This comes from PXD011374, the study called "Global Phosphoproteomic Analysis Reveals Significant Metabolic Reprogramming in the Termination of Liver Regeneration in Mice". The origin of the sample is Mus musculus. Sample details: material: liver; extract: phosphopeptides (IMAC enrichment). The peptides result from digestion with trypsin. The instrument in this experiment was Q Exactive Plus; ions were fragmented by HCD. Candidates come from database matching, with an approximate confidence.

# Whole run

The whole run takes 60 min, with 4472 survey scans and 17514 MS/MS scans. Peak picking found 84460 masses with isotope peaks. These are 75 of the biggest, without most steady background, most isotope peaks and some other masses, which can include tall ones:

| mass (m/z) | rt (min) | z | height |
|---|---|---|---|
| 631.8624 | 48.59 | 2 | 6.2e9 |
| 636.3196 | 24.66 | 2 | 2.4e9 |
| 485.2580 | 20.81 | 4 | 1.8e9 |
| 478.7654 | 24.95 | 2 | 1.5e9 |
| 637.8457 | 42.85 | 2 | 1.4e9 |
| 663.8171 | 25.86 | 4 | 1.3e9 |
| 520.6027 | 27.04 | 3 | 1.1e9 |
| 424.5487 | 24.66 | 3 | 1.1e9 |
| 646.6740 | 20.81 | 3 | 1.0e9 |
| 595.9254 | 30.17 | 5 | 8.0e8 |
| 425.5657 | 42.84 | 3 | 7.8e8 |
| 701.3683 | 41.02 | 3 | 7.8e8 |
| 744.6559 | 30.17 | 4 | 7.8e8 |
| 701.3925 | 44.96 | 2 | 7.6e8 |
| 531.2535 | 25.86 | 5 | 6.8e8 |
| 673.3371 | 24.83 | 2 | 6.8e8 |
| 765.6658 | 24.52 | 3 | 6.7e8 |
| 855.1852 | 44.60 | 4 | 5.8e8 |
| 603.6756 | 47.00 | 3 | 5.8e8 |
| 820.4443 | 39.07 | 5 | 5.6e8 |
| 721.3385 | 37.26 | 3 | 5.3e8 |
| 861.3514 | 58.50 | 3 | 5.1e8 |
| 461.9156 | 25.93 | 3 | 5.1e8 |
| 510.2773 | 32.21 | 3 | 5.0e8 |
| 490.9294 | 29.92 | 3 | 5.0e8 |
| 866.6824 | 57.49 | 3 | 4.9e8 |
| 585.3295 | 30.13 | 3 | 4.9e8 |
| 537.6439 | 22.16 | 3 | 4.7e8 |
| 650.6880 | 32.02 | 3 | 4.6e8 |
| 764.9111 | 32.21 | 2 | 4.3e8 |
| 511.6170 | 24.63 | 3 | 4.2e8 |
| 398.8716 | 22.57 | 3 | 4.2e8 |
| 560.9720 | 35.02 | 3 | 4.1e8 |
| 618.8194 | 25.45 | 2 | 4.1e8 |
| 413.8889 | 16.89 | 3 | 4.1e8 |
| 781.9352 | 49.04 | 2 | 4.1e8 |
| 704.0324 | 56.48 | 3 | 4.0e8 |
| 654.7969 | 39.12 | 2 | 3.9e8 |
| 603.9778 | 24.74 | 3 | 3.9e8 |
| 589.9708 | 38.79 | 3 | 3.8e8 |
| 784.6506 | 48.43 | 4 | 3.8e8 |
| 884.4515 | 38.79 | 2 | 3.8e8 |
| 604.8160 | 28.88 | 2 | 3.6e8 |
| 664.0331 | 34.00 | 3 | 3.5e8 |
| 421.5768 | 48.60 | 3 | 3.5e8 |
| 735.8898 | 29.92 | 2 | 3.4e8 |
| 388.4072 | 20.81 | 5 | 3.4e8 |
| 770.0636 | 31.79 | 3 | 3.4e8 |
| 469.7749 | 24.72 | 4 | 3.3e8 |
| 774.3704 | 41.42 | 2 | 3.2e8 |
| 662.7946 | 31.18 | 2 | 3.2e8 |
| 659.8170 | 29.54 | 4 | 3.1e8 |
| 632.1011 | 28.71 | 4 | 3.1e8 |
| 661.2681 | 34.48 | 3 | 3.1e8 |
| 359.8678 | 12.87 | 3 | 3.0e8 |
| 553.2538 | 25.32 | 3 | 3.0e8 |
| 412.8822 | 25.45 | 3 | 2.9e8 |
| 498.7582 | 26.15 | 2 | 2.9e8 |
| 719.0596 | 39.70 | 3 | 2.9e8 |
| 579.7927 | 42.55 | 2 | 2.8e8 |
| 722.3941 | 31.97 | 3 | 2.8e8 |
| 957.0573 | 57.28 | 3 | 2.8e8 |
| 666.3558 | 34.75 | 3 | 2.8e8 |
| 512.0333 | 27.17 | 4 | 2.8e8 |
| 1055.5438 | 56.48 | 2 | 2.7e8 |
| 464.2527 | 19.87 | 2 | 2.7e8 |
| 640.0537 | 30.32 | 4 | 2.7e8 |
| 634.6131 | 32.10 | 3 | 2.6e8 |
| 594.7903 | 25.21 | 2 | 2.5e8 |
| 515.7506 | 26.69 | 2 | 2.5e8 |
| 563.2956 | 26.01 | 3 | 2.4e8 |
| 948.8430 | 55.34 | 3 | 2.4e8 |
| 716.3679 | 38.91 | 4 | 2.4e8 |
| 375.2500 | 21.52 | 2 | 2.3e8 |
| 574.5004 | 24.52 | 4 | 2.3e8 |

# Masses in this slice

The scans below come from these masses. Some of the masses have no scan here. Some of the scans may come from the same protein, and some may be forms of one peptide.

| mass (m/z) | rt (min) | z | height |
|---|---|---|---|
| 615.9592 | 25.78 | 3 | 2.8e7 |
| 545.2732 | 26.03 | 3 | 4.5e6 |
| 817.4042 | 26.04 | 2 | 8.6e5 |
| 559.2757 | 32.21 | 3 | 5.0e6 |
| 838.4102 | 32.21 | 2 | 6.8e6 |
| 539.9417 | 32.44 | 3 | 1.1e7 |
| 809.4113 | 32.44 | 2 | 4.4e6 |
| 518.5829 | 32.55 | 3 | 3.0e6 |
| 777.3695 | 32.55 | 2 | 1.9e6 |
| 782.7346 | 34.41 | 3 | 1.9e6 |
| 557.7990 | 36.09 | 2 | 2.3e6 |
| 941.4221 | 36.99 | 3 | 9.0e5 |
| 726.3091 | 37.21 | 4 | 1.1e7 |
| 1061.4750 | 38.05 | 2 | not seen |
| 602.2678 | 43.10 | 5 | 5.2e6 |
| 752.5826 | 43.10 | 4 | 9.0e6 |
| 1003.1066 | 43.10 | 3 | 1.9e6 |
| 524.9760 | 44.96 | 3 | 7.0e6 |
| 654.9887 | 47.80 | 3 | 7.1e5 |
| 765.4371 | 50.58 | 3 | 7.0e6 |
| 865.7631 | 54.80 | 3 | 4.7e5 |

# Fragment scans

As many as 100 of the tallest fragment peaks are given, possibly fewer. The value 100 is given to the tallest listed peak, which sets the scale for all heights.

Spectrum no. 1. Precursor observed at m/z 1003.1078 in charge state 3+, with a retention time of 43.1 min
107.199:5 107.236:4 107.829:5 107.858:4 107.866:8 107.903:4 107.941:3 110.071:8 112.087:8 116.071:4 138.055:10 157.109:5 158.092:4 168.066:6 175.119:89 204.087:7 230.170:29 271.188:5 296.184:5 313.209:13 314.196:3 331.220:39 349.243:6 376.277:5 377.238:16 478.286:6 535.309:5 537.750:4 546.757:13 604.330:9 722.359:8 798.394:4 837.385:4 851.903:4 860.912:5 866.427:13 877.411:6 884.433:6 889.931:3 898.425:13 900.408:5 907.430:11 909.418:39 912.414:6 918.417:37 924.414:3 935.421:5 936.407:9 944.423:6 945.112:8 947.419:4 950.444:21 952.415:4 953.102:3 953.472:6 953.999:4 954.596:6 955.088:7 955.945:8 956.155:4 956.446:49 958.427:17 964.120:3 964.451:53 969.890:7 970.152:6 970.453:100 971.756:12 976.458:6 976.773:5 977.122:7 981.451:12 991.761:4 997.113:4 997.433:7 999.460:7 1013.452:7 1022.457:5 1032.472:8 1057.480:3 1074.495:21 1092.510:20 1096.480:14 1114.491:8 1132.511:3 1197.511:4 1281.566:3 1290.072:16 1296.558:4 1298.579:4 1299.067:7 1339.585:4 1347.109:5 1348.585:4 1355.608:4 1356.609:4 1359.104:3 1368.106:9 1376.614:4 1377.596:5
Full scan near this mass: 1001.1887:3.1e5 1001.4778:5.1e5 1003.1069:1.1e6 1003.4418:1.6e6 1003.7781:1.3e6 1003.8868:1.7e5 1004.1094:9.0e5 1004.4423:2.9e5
Proposed peptide: [TMT6plex]-FTGS[Phospho]FDDDAEIHRDPYGEEADRR (0.99)
Source protein: Protein transport protein Sec16A (Sec16a, E9QAT4)
Fragment matches: immonium H 110.071, immonium R-NH3 112.087, y1-H2O 157.109, y1-NH3 158.092, y1 175.119, cleaved tag 230.170, y2-H2O 313.209, y2-NH3 314.196, y2 331.220, a1 349.243, b1 377.238, b2 478.286, b3 535.309, y9-H2O++ 537.750, y9++ 546.757, b4-H3PO4 604.330, y13-H2O++ 798.394, b13-H3PO4++ 851.903, b6-H3PO4 866.427, y15-H2O++ 898.425, y15++ 907.430, b14-H3PO4++ 909.418, y16-H2O++ 955.945, precursor-H3PO4+++ 970.453, b7-H3PO4 981.451, precursor-NH3+++ 997.433, y17-H2O++ 1013.452, y17++ 1022.457, y9-H2O 1074.495, y9 1092.510, b8-H3PO4 1096.480, b18-H3PO4++ 1132.511, b21-H3PO4++ 1290.072, b10-H3PO4 1296.558, b22-H3PO4++ 1368.106

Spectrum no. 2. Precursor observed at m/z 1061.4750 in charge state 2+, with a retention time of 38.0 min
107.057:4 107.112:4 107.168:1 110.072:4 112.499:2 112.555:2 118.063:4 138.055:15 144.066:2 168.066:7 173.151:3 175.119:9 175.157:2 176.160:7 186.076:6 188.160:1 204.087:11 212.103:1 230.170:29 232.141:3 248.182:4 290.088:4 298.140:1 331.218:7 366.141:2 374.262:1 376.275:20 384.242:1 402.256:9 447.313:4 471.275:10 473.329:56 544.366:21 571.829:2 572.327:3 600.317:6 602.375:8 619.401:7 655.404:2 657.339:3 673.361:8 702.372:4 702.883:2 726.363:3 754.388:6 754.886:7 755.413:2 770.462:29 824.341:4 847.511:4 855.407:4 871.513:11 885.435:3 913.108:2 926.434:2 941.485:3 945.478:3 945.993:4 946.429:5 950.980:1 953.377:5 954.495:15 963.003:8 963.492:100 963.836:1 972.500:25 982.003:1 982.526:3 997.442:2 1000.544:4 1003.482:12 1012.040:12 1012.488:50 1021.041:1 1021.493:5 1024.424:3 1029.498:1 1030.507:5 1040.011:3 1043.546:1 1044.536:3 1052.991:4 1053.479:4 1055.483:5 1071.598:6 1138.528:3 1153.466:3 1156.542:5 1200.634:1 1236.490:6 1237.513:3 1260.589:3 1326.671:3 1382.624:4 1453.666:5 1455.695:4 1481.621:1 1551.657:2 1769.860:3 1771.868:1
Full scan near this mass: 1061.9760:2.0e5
Proposed peptide: [TMT6plex]-TAS[Phospho]EGS[Phospho]EAETPEAPK[TMT6plex] (0.99)
Source protein: La-related protein 7 (Larp7, Q05CL8)
Fragment matches: cleaved tag 230.170, int PEA 298.140, b1 331.218, a2 374.262, y1 376.275, b2-H2O 384.242, b2 402.256, b3-H3PO4 471.275, y2 473.329, y3 544.366, b4-H3PO4 600.317, y4-H2O 655.404, b5-H3PO4 657.339, y5 770.462, b6-H3PO4 824.341, y6 871.513, b7-H3PO4 953.377, y7 1000.544, precursor-H3PO4++ 1012.488, b8-H3PO4 1024.424, y8 1071.598, b9-H3PO4 1153.466, y9 1200.634, y11-H3PO4 1326.671, b13-H3PO4 1551.657

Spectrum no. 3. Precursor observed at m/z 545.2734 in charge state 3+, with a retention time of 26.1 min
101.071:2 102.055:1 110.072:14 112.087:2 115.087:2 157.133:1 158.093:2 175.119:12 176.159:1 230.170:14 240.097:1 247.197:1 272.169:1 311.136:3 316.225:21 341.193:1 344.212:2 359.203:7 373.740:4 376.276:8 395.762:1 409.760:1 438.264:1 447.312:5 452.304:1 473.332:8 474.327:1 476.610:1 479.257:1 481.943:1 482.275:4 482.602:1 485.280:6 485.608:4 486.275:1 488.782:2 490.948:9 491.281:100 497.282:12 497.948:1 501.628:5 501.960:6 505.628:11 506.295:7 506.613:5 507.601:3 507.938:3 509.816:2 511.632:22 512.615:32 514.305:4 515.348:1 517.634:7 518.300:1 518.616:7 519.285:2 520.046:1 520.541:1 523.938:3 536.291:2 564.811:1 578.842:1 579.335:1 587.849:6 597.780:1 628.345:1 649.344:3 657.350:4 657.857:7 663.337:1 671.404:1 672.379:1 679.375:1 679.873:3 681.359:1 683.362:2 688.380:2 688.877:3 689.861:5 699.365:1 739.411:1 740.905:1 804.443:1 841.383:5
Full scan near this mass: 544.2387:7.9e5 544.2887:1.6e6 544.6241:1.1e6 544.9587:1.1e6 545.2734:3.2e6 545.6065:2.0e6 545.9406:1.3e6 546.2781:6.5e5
Proposed peptide: [TMT6plex]-NM[Oxidation]S[Phospho]TEDVK[TMT6plex]R (0.85); [TMT6plex]-NM[Oxidation]ST[Phospho]EDVK[TMT6plex]R (0.15)
Localization is not certain.
Source protein: Neurobeachin like 1 (Nbeal1, E9PYP2)
Fragment matches, taking the likeliest candidate: immonium E 102.055, immonium R-NH3 112.087, y1-NH3 158.093, y1 175.119, cleaved tag 230.170, y3++ 316.225, b1 344.212, y4++ 373.740, y5++ 438.264, y6++ 488.782, precursor-H3PO4+++ 512.615, y2-NH3 515.348, precursor-CH4SO+++ 523.938, b8-H3PO4++ 681.359

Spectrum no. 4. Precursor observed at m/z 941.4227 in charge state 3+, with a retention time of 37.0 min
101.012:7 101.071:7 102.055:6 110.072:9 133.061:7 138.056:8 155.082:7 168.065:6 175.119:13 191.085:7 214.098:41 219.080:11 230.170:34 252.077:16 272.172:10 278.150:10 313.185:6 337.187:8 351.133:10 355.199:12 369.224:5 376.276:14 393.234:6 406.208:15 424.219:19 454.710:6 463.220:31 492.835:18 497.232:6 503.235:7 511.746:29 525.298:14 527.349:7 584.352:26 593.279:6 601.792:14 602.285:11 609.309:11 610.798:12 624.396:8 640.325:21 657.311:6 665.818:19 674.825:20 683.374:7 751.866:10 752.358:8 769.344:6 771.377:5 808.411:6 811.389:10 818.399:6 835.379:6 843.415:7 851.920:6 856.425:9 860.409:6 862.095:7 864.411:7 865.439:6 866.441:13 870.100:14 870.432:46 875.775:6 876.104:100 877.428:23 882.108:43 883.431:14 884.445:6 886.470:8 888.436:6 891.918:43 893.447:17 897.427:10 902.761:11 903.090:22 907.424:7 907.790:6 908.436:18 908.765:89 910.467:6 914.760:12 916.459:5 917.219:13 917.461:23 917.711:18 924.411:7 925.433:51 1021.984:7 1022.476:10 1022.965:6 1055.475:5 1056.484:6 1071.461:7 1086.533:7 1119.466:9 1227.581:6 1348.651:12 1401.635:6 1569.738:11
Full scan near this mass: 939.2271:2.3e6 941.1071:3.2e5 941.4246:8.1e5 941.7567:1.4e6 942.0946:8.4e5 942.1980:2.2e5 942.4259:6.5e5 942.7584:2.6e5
Proposed peptide: [TMT6plex]-YSEPERPS[Phospho]S[Phospho]RASHYSDQLAPR (0.40); [TMT6plex]-YS[Phospho]EPERPSS[Phospho]RASHYSDQLAPR (0.10); [TMT6plex]-YS[Phospho]EPERPS[Phospho]SRASHYSDQLAPR (0.10); [TMT6plex]-YSEPERPS[Phospho]SRAS[Phospho]HYSDQLAPR (0.10); none of these (0.30)
Localization is not certain.
Source protein: Protein transport protein Sec16A (Sec16a, E9QAT4), if the peptide is right
Fragment matches, taking the likeliest candidate: immonium Q 101.071, immonium E 102.055, immonium H 110.072, y1 175.119, cleaved tag 230.170, y2 272.172, b1 393.234, y5 584.352, b3 609.309, precursor-H3PO4+++ 908.765, y9 1086.533, y11-NH3 1227.581

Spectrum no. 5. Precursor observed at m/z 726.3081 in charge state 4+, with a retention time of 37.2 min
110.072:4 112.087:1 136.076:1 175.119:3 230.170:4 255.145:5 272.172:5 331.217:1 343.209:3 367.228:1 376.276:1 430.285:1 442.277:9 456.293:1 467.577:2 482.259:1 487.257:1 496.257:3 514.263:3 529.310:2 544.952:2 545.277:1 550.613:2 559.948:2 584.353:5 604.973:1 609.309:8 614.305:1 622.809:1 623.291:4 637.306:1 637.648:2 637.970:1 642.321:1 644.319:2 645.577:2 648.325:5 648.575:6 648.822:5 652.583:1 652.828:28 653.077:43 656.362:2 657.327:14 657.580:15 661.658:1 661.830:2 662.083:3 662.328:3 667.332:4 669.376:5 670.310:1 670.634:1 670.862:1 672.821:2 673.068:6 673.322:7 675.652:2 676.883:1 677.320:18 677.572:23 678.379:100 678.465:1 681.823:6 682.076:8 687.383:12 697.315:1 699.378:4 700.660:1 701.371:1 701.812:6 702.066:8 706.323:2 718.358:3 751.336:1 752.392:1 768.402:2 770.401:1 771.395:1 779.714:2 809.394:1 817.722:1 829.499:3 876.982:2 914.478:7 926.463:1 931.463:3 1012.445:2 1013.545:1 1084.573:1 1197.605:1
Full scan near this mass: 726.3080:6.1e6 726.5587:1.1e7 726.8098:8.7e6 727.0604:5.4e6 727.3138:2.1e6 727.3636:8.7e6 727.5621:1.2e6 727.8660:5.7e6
Proposed peptide: no confident match

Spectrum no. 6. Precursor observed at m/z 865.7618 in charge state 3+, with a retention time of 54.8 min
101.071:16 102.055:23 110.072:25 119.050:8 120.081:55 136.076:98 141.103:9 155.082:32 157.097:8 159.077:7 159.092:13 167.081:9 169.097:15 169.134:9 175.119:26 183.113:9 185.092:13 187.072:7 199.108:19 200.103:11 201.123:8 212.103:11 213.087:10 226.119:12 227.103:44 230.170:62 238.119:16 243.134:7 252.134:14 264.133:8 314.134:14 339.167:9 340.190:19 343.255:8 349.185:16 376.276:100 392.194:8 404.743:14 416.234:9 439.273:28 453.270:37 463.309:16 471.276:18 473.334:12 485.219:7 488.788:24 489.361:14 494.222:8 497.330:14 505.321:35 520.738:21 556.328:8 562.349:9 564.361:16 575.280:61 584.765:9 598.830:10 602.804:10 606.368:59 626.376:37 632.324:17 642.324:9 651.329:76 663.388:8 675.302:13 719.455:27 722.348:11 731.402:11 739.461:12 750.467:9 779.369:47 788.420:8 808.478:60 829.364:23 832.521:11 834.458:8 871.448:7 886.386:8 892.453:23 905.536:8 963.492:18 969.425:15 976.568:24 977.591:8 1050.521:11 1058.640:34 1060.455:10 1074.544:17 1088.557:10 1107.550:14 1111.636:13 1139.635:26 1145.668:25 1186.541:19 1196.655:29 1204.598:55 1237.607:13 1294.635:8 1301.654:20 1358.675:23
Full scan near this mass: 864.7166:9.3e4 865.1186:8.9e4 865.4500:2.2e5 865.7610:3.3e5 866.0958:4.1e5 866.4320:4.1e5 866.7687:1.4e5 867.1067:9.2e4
Proposed peptide: [TMT6plex]-GPLELS[Phospho]PAYGPPGSALGFPESSR (0.99)
Source protein: Protein transport protein Sec16A (Sec16a, E9QAT4)
Fragment matches: immonium E 102.055, immonium F 120.081, immonium Y 136.076, int PA-CO 141.103, int GP 155.082, int SA 159.077, int PA 169.097, y1 175.119, int PE-CO 199.108, int PE 227.103, cleaved tag 230.170, int LE 243.134, int GPP 252.134, int PES 314.134, int PPGS 339.167, int PLE 340.190, y3 349.185, int PLEL 453.270, b3 497.330, y5 575.280, y12++ 602.804, b4 626.376, y13-H2O++ 642.324, y13++ 651.329, y6 722.348, b5 739.461, y7 779.369, b6-H3PO4 808.478, y8 892.453, b7-H3PO4 905.536, y9 963.492, b8-H3PO4 976.568, y10 1050.521, b8 1074.544, y11 1107.550, b9-H3PO4 1139.635, b10-H3PO4 1196.655, y12 1204.598, b9 1237.607, b10 1294.635, y13 1301.654, y14 1358.675

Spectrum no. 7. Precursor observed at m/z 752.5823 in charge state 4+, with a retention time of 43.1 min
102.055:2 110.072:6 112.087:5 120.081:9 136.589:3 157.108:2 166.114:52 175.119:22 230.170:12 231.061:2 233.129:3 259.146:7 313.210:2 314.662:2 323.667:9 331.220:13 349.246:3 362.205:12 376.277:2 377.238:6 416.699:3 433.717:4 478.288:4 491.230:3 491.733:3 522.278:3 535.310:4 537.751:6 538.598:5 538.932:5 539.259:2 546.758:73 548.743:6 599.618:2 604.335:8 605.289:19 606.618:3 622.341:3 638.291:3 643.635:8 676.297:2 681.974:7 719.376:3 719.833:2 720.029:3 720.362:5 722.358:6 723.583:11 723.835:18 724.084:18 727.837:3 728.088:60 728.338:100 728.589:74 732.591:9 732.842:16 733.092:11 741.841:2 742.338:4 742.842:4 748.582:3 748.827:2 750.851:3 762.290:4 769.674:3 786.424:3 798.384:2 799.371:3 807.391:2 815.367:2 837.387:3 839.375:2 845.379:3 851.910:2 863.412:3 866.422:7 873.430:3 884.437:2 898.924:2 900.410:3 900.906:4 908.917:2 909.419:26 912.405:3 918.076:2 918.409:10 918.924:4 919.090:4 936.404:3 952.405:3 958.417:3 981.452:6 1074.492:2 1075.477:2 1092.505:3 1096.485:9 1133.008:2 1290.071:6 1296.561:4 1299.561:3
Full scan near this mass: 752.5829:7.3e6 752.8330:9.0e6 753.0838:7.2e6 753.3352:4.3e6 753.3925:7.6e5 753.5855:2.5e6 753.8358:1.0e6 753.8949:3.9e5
Same neutral mass as scan 1, in a different charge state and at about the same time. Recurring here: that scan's b1, b2, b3, y1, y2, y9 and y9++.
Proposed peptide: [TMT6plex]-FTGS[Phospho]FDDDAEIHRDPYGEEADRR (0.98)
Source protein: Protein transport protein Sec16A (Sec16a, E9QAT4)
Fragment matches: immonium E 102.055, immonium H 110.072, immonium R-NH3 112.087, immonium F 120.081, y1-H2O 157.108, y2++ 166.114, y1 175.119, cleaved tag 230.170, int DD 231.061, y4++ 259.146, y2-H2O 313.210, y5-H2O++ 314.662, y5++ 323.667, y2 331.220, a1 349.246, b1 377.238, y7++ 416.699, b2 478.288, int IHRD 522.278, b3 535.310, y9-H2O++ 537.751, y13+++ 538.598, y13+++ isotope 538.932, y9++ 546.758, b4-H3PO4 604.335, y15+++ 605.289, y16+++ 643.635, y17+++ 681.974, precursor-H3PO4++++ 728.088, precursor-H3PO4++++ isotope 728.338, precursor-H3PO4++++ 2nd isotope 728.589, y12-H2O++ 741.841, y12-NH3++ 742.338, y12-NH3++ isotope 742.842, y12++ 750.851, y13-H2O++ 798.384, y13++ 807.391, y7-NH3 815.367, b13-H3PO4++ 851.910, y14-NH3++ 863.412, b6-H3PO4 866.422, y15-NH3++ 898.924, b13++ 900.906, b14-H3PO4++ 909.419, b14++ 958.417, b7-H3PO4 981.452, y9-H2O 1074.492, y9-NH3 1075.477, y9 1092.505, b8-H3PO4 1096.485, b21-H3PO4++ 1290.071, b10-H3PO4 1296.561

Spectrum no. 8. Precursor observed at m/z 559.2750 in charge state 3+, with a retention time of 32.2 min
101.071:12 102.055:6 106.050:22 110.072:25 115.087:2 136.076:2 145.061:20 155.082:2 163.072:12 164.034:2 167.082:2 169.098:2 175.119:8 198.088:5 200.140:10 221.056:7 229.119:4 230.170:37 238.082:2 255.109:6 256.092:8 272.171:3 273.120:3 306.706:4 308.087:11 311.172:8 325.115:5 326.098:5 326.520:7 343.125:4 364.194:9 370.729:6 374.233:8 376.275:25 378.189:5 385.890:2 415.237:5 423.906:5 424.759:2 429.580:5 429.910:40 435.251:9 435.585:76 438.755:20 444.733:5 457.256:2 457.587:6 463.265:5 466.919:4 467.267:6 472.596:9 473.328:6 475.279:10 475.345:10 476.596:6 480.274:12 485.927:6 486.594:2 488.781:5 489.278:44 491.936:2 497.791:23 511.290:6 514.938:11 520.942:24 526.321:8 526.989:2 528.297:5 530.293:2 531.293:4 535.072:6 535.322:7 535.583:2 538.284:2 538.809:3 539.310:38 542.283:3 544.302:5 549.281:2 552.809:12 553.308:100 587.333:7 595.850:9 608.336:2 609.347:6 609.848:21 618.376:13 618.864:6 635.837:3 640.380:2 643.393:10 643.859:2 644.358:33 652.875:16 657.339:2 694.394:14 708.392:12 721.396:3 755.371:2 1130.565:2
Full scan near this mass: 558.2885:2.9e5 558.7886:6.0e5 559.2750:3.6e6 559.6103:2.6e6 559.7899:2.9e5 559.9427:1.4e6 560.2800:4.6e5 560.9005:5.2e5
Proposed peptide: [TMT6plex]-K[TMT6plex]C[Carbamidomethyl]ETQLS[Phospho]QGS (0.99)
Source protein: Dedicator of cytokinesis protein 8 (Dock8, Q8C147)
Fragment matches: immonium Q 101.071, immonium E 102.055, y1 106.050, y2-H2O 145.061, y2 163.072, cleaved tag 230.170, y3-H2O 273.120, b2++ 374.233, b3++ 438.755, b4-H2O++ 480.274, b4++ 489.278, b5-H2O++ 544.302, b5++ 553.308, b6++ 609.848, b7-H3PO4++ 644.358, b8-H3PO4++ 708.392

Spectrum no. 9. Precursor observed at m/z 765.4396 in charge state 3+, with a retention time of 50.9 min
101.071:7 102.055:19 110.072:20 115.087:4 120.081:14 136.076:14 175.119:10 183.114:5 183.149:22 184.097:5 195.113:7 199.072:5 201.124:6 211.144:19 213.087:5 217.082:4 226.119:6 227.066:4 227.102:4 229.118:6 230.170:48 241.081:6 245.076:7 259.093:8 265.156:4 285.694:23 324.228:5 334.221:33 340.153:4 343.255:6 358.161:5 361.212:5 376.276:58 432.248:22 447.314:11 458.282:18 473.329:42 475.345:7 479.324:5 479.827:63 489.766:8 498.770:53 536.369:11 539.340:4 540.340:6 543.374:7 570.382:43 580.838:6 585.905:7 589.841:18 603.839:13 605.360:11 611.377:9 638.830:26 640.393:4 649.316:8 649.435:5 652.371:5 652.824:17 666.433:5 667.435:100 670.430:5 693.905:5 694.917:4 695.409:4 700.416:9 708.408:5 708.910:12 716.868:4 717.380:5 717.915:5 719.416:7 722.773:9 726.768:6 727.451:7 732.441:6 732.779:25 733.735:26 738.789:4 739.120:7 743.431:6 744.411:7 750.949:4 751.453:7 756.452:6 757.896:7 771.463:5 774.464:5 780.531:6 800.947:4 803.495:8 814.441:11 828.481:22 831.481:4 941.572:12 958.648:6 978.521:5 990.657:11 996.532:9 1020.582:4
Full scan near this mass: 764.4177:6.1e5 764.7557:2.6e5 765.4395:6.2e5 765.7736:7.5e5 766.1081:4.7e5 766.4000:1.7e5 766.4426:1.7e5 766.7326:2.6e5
Proposed peptide: [TMT6plex]-LDERPSS[Phospho]PIPLLPPPK[TMT6plex] (0.85); [TMT6plex]-LDERPS[Phospho]SPIPLLPPPK[TMT6plex] (0.10)
Localization is not certain.
Source protein: Histone-lysine N-methyltransferase SETD1A (Setd1a, E9PYH6)
Fragment matches, taking the likeliest candidate: immonium E 102.055, int PI-CO 183.149, int PP 195.113, int PI 211.144, int DE-CO 217.082, int DE-H2O 227.066, cleaved tag 230.170, int DE 245.076, y3++ 285.694, int IPL 324.228, y4++ 334.221, b1 343.255, y1 376.276, b2 458.282, y2 473.329, b7-H3PO4++ 498.770, y3 570.382, b9-H3PO4++ 603.839, b10-H3PO4++ 652.371, b9++ 652.824, y4 667.435, b11-H3PO4++ 708.910, y12-H3PO4++ 727.451, precursor-H3PO4+++ 732.779, b4 743.431, b11++ 757.896, b12++ 814.441, y7 990.657, b7-H3PO4 996.532

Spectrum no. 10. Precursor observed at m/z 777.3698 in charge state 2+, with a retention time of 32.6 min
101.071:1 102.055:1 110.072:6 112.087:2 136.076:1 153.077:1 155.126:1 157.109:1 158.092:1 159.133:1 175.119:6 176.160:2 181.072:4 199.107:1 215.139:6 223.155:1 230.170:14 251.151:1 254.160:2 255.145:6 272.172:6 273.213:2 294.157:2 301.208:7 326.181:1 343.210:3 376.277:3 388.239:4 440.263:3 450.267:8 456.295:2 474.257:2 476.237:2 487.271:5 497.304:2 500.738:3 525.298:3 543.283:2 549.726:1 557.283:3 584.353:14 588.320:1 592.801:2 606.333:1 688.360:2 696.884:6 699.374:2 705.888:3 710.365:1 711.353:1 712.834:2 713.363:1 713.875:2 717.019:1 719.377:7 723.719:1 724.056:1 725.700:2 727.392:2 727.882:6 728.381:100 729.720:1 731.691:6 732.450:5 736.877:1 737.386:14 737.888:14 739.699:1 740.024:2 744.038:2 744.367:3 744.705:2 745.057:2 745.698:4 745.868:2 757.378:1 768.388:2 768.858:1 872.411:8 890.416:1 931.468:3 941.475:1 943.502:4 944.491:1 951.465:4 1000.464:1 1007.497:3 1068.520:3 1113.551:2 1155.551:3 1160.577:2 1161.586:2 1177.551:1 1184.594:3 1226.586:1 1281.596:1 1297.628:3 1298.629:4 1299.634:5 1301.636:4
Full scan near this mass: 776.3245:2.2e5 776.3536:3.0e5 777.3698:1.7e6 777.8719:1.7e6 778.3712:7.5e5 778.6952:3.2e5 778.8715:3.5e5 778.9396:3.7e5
Proposed peptide: [TMT6plex]-ASHYS[Phospho]DQLAPR (0.99)
Source protein: Protein transport protein Sec16A (Sec16a, E9QAT4)
Fragment matches: immonium Q 101.071, immonium H 110.072, immonium R-NH3 112.087, immonium Y 136.076, y1-H2O 157.109, y1-NH3 158.092, y1 175.119, cleaved tag 230.170, y2-H2O 254.160, y2-NH3 255.145, y2 272.172, a1 273.213, b1 301.208, y3-NH3 326.181, y3 343.210, b2 388.239, y4 456.295, a3 497.304, b7-H3PO4++ 500.738, b3 525.298, b7++ 549.726, b8-H3PO4++ 557.283, y5 584.353, b9-H3PO4++ 592.801, b4 688.360, y6 699.374, precursor-H3PO4++ 728.381, b5-H3PO4 757.378, precursor-NH3++ 768.858, b6-H3PO4 872.411, y8-H3PO4 931.468, b7-H3PO4 1000.464, y9-H3PO4 1068.520, b8-H3PO4 1113.551, y10-H3PO4 1155.551, b9-H3PO4 1184.594

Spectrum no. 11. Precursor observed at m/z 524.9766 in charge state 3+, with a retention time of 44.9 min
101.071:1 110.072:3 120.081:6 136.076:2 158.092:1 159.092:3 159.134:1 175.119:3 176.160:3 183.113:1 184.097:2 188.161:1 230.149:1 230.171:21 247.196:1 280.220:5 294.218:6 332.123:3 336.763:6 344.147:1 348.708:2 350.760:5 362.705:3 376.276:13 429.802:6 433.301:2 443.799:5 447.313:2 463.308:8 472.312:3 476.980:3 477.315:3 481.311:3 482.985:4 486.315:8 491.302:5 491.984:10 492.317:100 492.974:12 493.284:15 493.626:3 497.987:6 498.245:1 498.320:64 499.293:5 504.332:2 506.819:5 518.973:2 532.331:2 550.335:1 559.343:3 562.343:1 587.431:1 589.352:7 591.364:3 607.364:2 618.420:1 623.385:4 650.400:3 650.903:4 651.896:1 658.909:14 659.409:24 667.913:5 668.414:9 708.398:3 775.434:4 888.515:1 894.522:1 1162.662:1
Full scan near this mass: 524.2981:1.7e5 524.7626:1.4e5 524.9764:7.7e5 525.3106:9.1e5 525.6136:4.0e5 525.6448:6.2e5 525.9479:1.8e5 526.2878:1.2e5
Proposed peptide: [TMT6plex]-K[TMT6plex]LWGS[Phospho]SK[TMT6plex] (0.98)
Source protein: Neurobeachin like 1 (Nbeal1, E9PYP2)
Fragment matches: immonium W 159.092, cleaved tag 230.171, b1++ 294.218, b2++ 350.760, y1 376.276, b3++ 443.799, y2 463.308, b4++ 472.312, precursor-H3PO4+++ 492.317, b5-H3PO4++ 506.819, precursor-H2O+++ 518.973, y3-H3PO4 532.331, b6-H3PO4++ 550.335, b1 587.431, y4-H3PO4 589.352, y5-H3PO4 775.434, y6-H3PO4 888.515

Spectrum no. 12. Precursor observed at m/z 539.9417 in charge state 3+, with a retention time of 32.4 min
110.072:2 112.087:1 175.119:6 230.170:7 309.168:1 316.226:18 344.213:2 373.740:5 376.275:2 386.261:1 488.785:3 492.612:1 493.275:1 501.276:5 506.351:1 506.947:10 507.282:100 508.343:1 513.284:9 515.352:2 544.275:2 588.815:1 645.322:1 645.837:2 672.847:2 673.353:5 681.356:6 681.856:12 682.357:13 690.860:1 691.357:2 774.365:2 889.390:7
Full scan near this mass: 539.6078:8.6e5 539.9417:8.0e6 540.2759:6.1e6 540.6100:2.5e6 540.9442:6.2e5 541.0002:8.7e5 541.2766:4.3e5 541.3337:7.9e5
Compared with scan 3, this peptide measures about 16.00 Da lighter. The peaks in common include that scan's b1, y1, y3++, y4++ and y6++.
Proposed peptide: [TMT6plex]-NMS[Phospho]TEDVK[TMT6plex]R (0.98)
Source protein: Neurobeachin like 1 (Nbeal1, E9PYP2)
Fragment matches: immonium R-NH3 112.087, y1 175.119, cleaved tag 230.170, y3++ 316.226, b1 344.213, y4++ 373.740, y6++ 488.785, precursor-H3PO4+++ 507.282, y2-NH3 515.352, b3-H3PO4 544.275, y8-H3PO4++ 588.815, b4-H3PO4 645.322, b5-H3PO4 774.365, b6-H3PO4 889.390

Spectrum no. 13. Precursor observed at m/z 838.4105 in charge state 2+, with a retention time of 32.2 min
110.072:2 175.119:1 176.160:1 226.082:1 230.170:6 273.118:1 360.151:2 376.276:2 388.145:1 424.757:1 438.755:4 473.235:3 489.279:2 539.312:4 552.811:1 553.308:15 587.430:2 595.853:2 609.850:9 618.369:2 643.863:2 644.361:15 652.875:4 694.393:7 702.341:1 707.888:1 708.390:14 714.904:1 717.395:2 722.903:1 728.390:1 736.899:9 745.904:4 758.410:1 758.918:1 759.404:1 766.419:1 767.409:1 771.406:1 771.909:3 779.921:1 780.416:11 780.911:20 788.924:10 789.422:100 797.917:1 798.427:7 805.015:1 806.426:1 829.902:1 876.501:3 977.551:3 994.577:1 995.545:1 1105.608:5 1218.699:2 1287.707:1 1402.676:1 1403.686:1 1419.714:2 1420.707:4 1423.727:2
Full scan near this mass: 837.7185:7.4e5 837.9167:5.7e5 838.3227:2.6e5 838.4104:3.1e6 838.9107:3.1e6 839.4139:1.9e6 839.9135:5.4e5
Proposed peptide: [TMT6plex]-K[TMT6plex]C[Carbamidomethyl]ETQLS[Phospho]QGS (0.99)
Source protein: Dedicator of cytokinesis protein 8 (Dock8, Q8C147)
Fragment matches: cleaved tag 230.170, y3-H2O 273.118, y4-H3PO4 360.151, y5-H3PO4 473.235, b5++ 553.308, b1 587.430, b6++ 609.850, b7-H3PO4++ 644.361, y7-H3PO4 702.341, b8-H3PO4++ 708.390, b9-H3PO4++ 736.899, precursor-H3PO4++ 789.422, precursor-NH3++ 829.902, b3 876.501, b4 977.551, b5 1105.608, b6 1218.699, b7-H3PO4 1287.707

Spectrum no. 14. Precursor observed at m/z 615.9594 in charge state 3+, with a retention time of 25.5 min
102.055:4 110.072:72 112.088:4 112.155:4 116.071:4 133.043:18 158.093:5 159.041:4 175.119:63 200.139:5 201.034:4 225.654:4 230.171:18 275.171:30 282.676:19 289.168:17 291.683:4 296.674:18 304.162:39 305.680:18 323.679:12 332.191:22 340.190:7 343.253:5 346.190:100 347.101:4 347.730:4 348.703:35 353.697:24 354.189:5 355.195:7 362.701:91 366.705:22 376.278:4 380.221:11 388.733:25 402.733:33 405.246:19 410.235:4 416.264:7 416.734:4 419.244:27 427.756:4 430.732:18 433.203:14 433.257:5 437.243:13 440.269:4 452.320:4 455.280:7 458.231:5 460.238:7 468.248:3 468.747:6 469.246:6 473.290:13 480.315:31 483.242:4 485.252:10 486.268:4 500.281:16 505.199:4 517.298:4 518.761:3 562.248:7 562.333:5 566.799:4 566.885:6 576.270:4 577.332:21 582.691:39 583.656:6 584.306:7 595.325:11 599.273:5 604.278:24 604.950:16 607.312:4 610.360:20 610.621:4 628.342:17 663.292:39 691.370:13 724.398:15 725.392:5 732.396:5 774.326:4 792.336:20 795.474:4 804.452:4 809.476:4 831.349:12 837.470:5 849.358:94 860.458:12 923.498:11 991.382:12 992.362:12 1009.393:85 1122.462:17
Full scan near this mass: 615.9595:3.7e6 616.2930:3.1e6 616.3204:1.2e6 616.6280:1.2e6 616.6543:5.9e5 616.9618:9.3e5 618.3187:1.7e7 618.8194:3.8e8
Proposed peptide: unidentified

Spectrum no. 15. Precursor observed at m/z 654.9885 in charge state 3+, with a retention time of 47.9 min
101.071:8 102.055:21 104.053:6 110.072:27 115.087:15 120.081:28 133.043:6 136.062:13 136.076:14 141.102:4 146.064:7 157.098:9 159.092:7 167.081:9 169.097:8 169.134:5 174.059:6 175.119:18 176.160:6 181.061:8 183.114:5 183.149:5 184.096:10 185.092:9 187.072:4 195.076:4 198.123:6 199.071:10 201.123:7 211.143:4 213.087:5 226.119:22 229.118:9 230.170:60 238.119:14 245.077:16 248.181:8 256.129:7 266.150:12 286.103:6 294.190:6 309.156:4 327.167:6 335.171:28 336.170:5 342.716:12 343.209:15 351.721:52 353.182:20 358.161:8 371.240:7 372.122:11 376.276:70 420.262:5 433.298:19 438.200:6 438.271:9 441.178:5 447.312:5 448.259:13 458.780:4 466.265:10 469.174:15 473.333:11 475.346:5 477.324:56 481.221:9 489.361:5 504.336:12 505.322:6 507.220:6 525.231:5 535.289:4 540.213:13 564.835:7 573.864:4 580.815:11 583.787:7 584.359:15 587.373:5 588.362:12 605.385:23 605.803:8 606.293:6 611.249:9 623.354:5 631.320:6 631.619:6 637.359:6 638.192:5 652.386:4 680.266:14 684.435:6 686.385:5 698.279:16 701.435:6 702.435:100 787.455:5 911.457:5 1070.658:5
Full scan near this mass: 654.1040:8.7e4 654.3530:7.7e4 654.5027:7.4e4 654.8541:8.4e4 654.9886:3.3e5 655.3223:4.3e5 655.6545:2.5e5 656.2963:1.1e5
Proposed peptide: [Acetyl]-MES[Phospho]PAASPPASLPQTK[TMT6plex] (0.98)
Source protein: Dual specificity mitogen-activated protein kinase kinase 3 (Map2k3, O09110)
Fragment matches: immonium Q 101.071, immonium E 102.055, immonium M 104.053, a1 146.064, b1 174.059, cleaved tag 230.170, int ASP-H2O 238.119, int ASP 256.129, int PPA 266.150, y3-H2O++ 294.190, int PQT-H2O 309.156, int PQT 327.167, y4-H2O++ 342.716, y4-NH3++ 343.209, y4++ 351.721, int ASPP 353.182, b3-H3PO4 372.122, y1 376.276, int PPASL 466.265, b4-H3PO4 469.174, y2 477.324, b5-H3PO4 540.213, y3-H2O 587.373, y3-NH3 588.362, y3 605.385, b6-H3PO4 611.249, b5 638.192, b7-H3PO4 698.279, y4 702.435

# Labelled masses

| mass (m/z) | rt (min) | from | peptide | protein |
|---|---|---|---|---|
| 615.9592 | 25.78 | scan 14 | unknown | - |
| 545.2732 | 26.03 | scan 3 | [TMT6plex]-NM[Oxidation]S[Phospho]TEDVK[TMT6plex]R (site uncertain) | Nbeal1 |
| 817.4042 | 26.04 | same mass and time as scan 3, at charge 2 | [TMT6plex]-NM[Oxidation]S[Phospho]TEDVK[TMT6plex]R (site uncertain) | Nbeal1 |
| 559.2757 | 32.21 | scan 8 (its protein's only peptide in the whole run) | [TMT6plex]-K[TMT6plex]C[Carbamidomethyl]ETQLS[Phospho]QGS | Dock8 (rests on one peptide) |
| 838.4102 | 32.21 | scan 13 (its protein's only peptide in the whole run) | [TMT6plex]-K[TMT6plex]C[Carbamidomethyl]ETQLS[Phospho]QGS | Dock8 (rests on one peptide) |
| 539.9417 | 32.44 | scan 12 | [TMT6plex]-NMS[Phospho]TEDVK[TMT6plex]R | Nbeal1 |
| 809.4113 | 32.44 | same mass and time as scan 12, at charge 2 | [TMT6plex]-NMS[Phospho]TEDVK[TMT6plex]R | Nbeal1 |
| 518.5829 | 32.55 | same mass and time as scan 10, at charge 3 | [TMT6plex]-ASHYS[Phospho]DQLAPR | Sec16a |
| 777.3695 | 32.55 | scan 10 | [TMT6plex]-ASHYS[Phospho]DQLAPR | Sec16a |
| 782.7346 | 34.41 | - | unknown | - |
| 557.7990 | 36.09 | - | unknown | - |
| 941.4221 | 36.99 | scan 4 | [TMT6plex]-YSEPERPS[Phospho]S[Phospho]RASHYSDQLAPR (only a guess) | Sec16a, if the peptide is right |
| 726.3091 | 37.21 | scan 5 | unknown | - |
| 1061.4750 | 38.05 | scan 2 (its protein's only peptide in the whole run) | [TMT6plex]-TAS[Phospho]EGS[Phospho]EAETPEAPK[TMT6plex] | Larp7 (rests on one peptide) |
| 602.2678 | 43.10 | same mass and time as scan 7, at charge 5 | [TMT6plex]-FTGS[Phospho]FDDDAEIHRDPYGEEADRR | Sec16a |
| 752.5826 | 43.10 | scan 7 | [TMT6plex]-FTGS[Phospho]FDDDAEIHRDPYGEEADRR | Sec16a |
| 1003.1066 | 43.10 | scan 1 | [TMT6plex]-FTGS[Phospho]FDDDAEIHRDPYGEEADRR | Sec16a |
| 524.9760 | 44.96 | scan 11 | [TMT6plex]-K[TMT6plex]LWGS[Phospho]SK[TMT6plex] | Nbeal1 |
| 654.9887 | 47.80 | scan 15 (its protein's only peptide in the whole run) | [Acetyl]-MES[Phospho]PAASPPASLPQTK[TMT6plex] | Map2k3 (rests on one peptide) |
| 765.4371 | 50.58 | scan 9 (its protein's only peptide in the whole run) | [TMT6plex]-LDERPSS[Phospho]PIPLLPPPK[TMT6plex] (site uncertain) | Setd1a (rests on one peptide) |
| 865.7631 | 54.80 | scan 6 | [TMT6plex]-GPLELS[Phospho]PAYGPPGSALGFPESSR | Sec16a |

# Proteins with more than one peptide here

- Scans 1, 6, 7 and 10: 3 peptides of Protein transport protein Sec16A (Sec16a, E9QAT4). These scans cover residues 1241-1251, 1339-1361 and 1990-2012 of its 2357 residues. Scan 4 may belong here too.
- Scans 3, 11 and 12: 2 peptides of Neurobeachin like 1 (Nbeal1, E9PYP2). These scans cover residues 1296-1304 and 2664-2670 of its 2688 residues.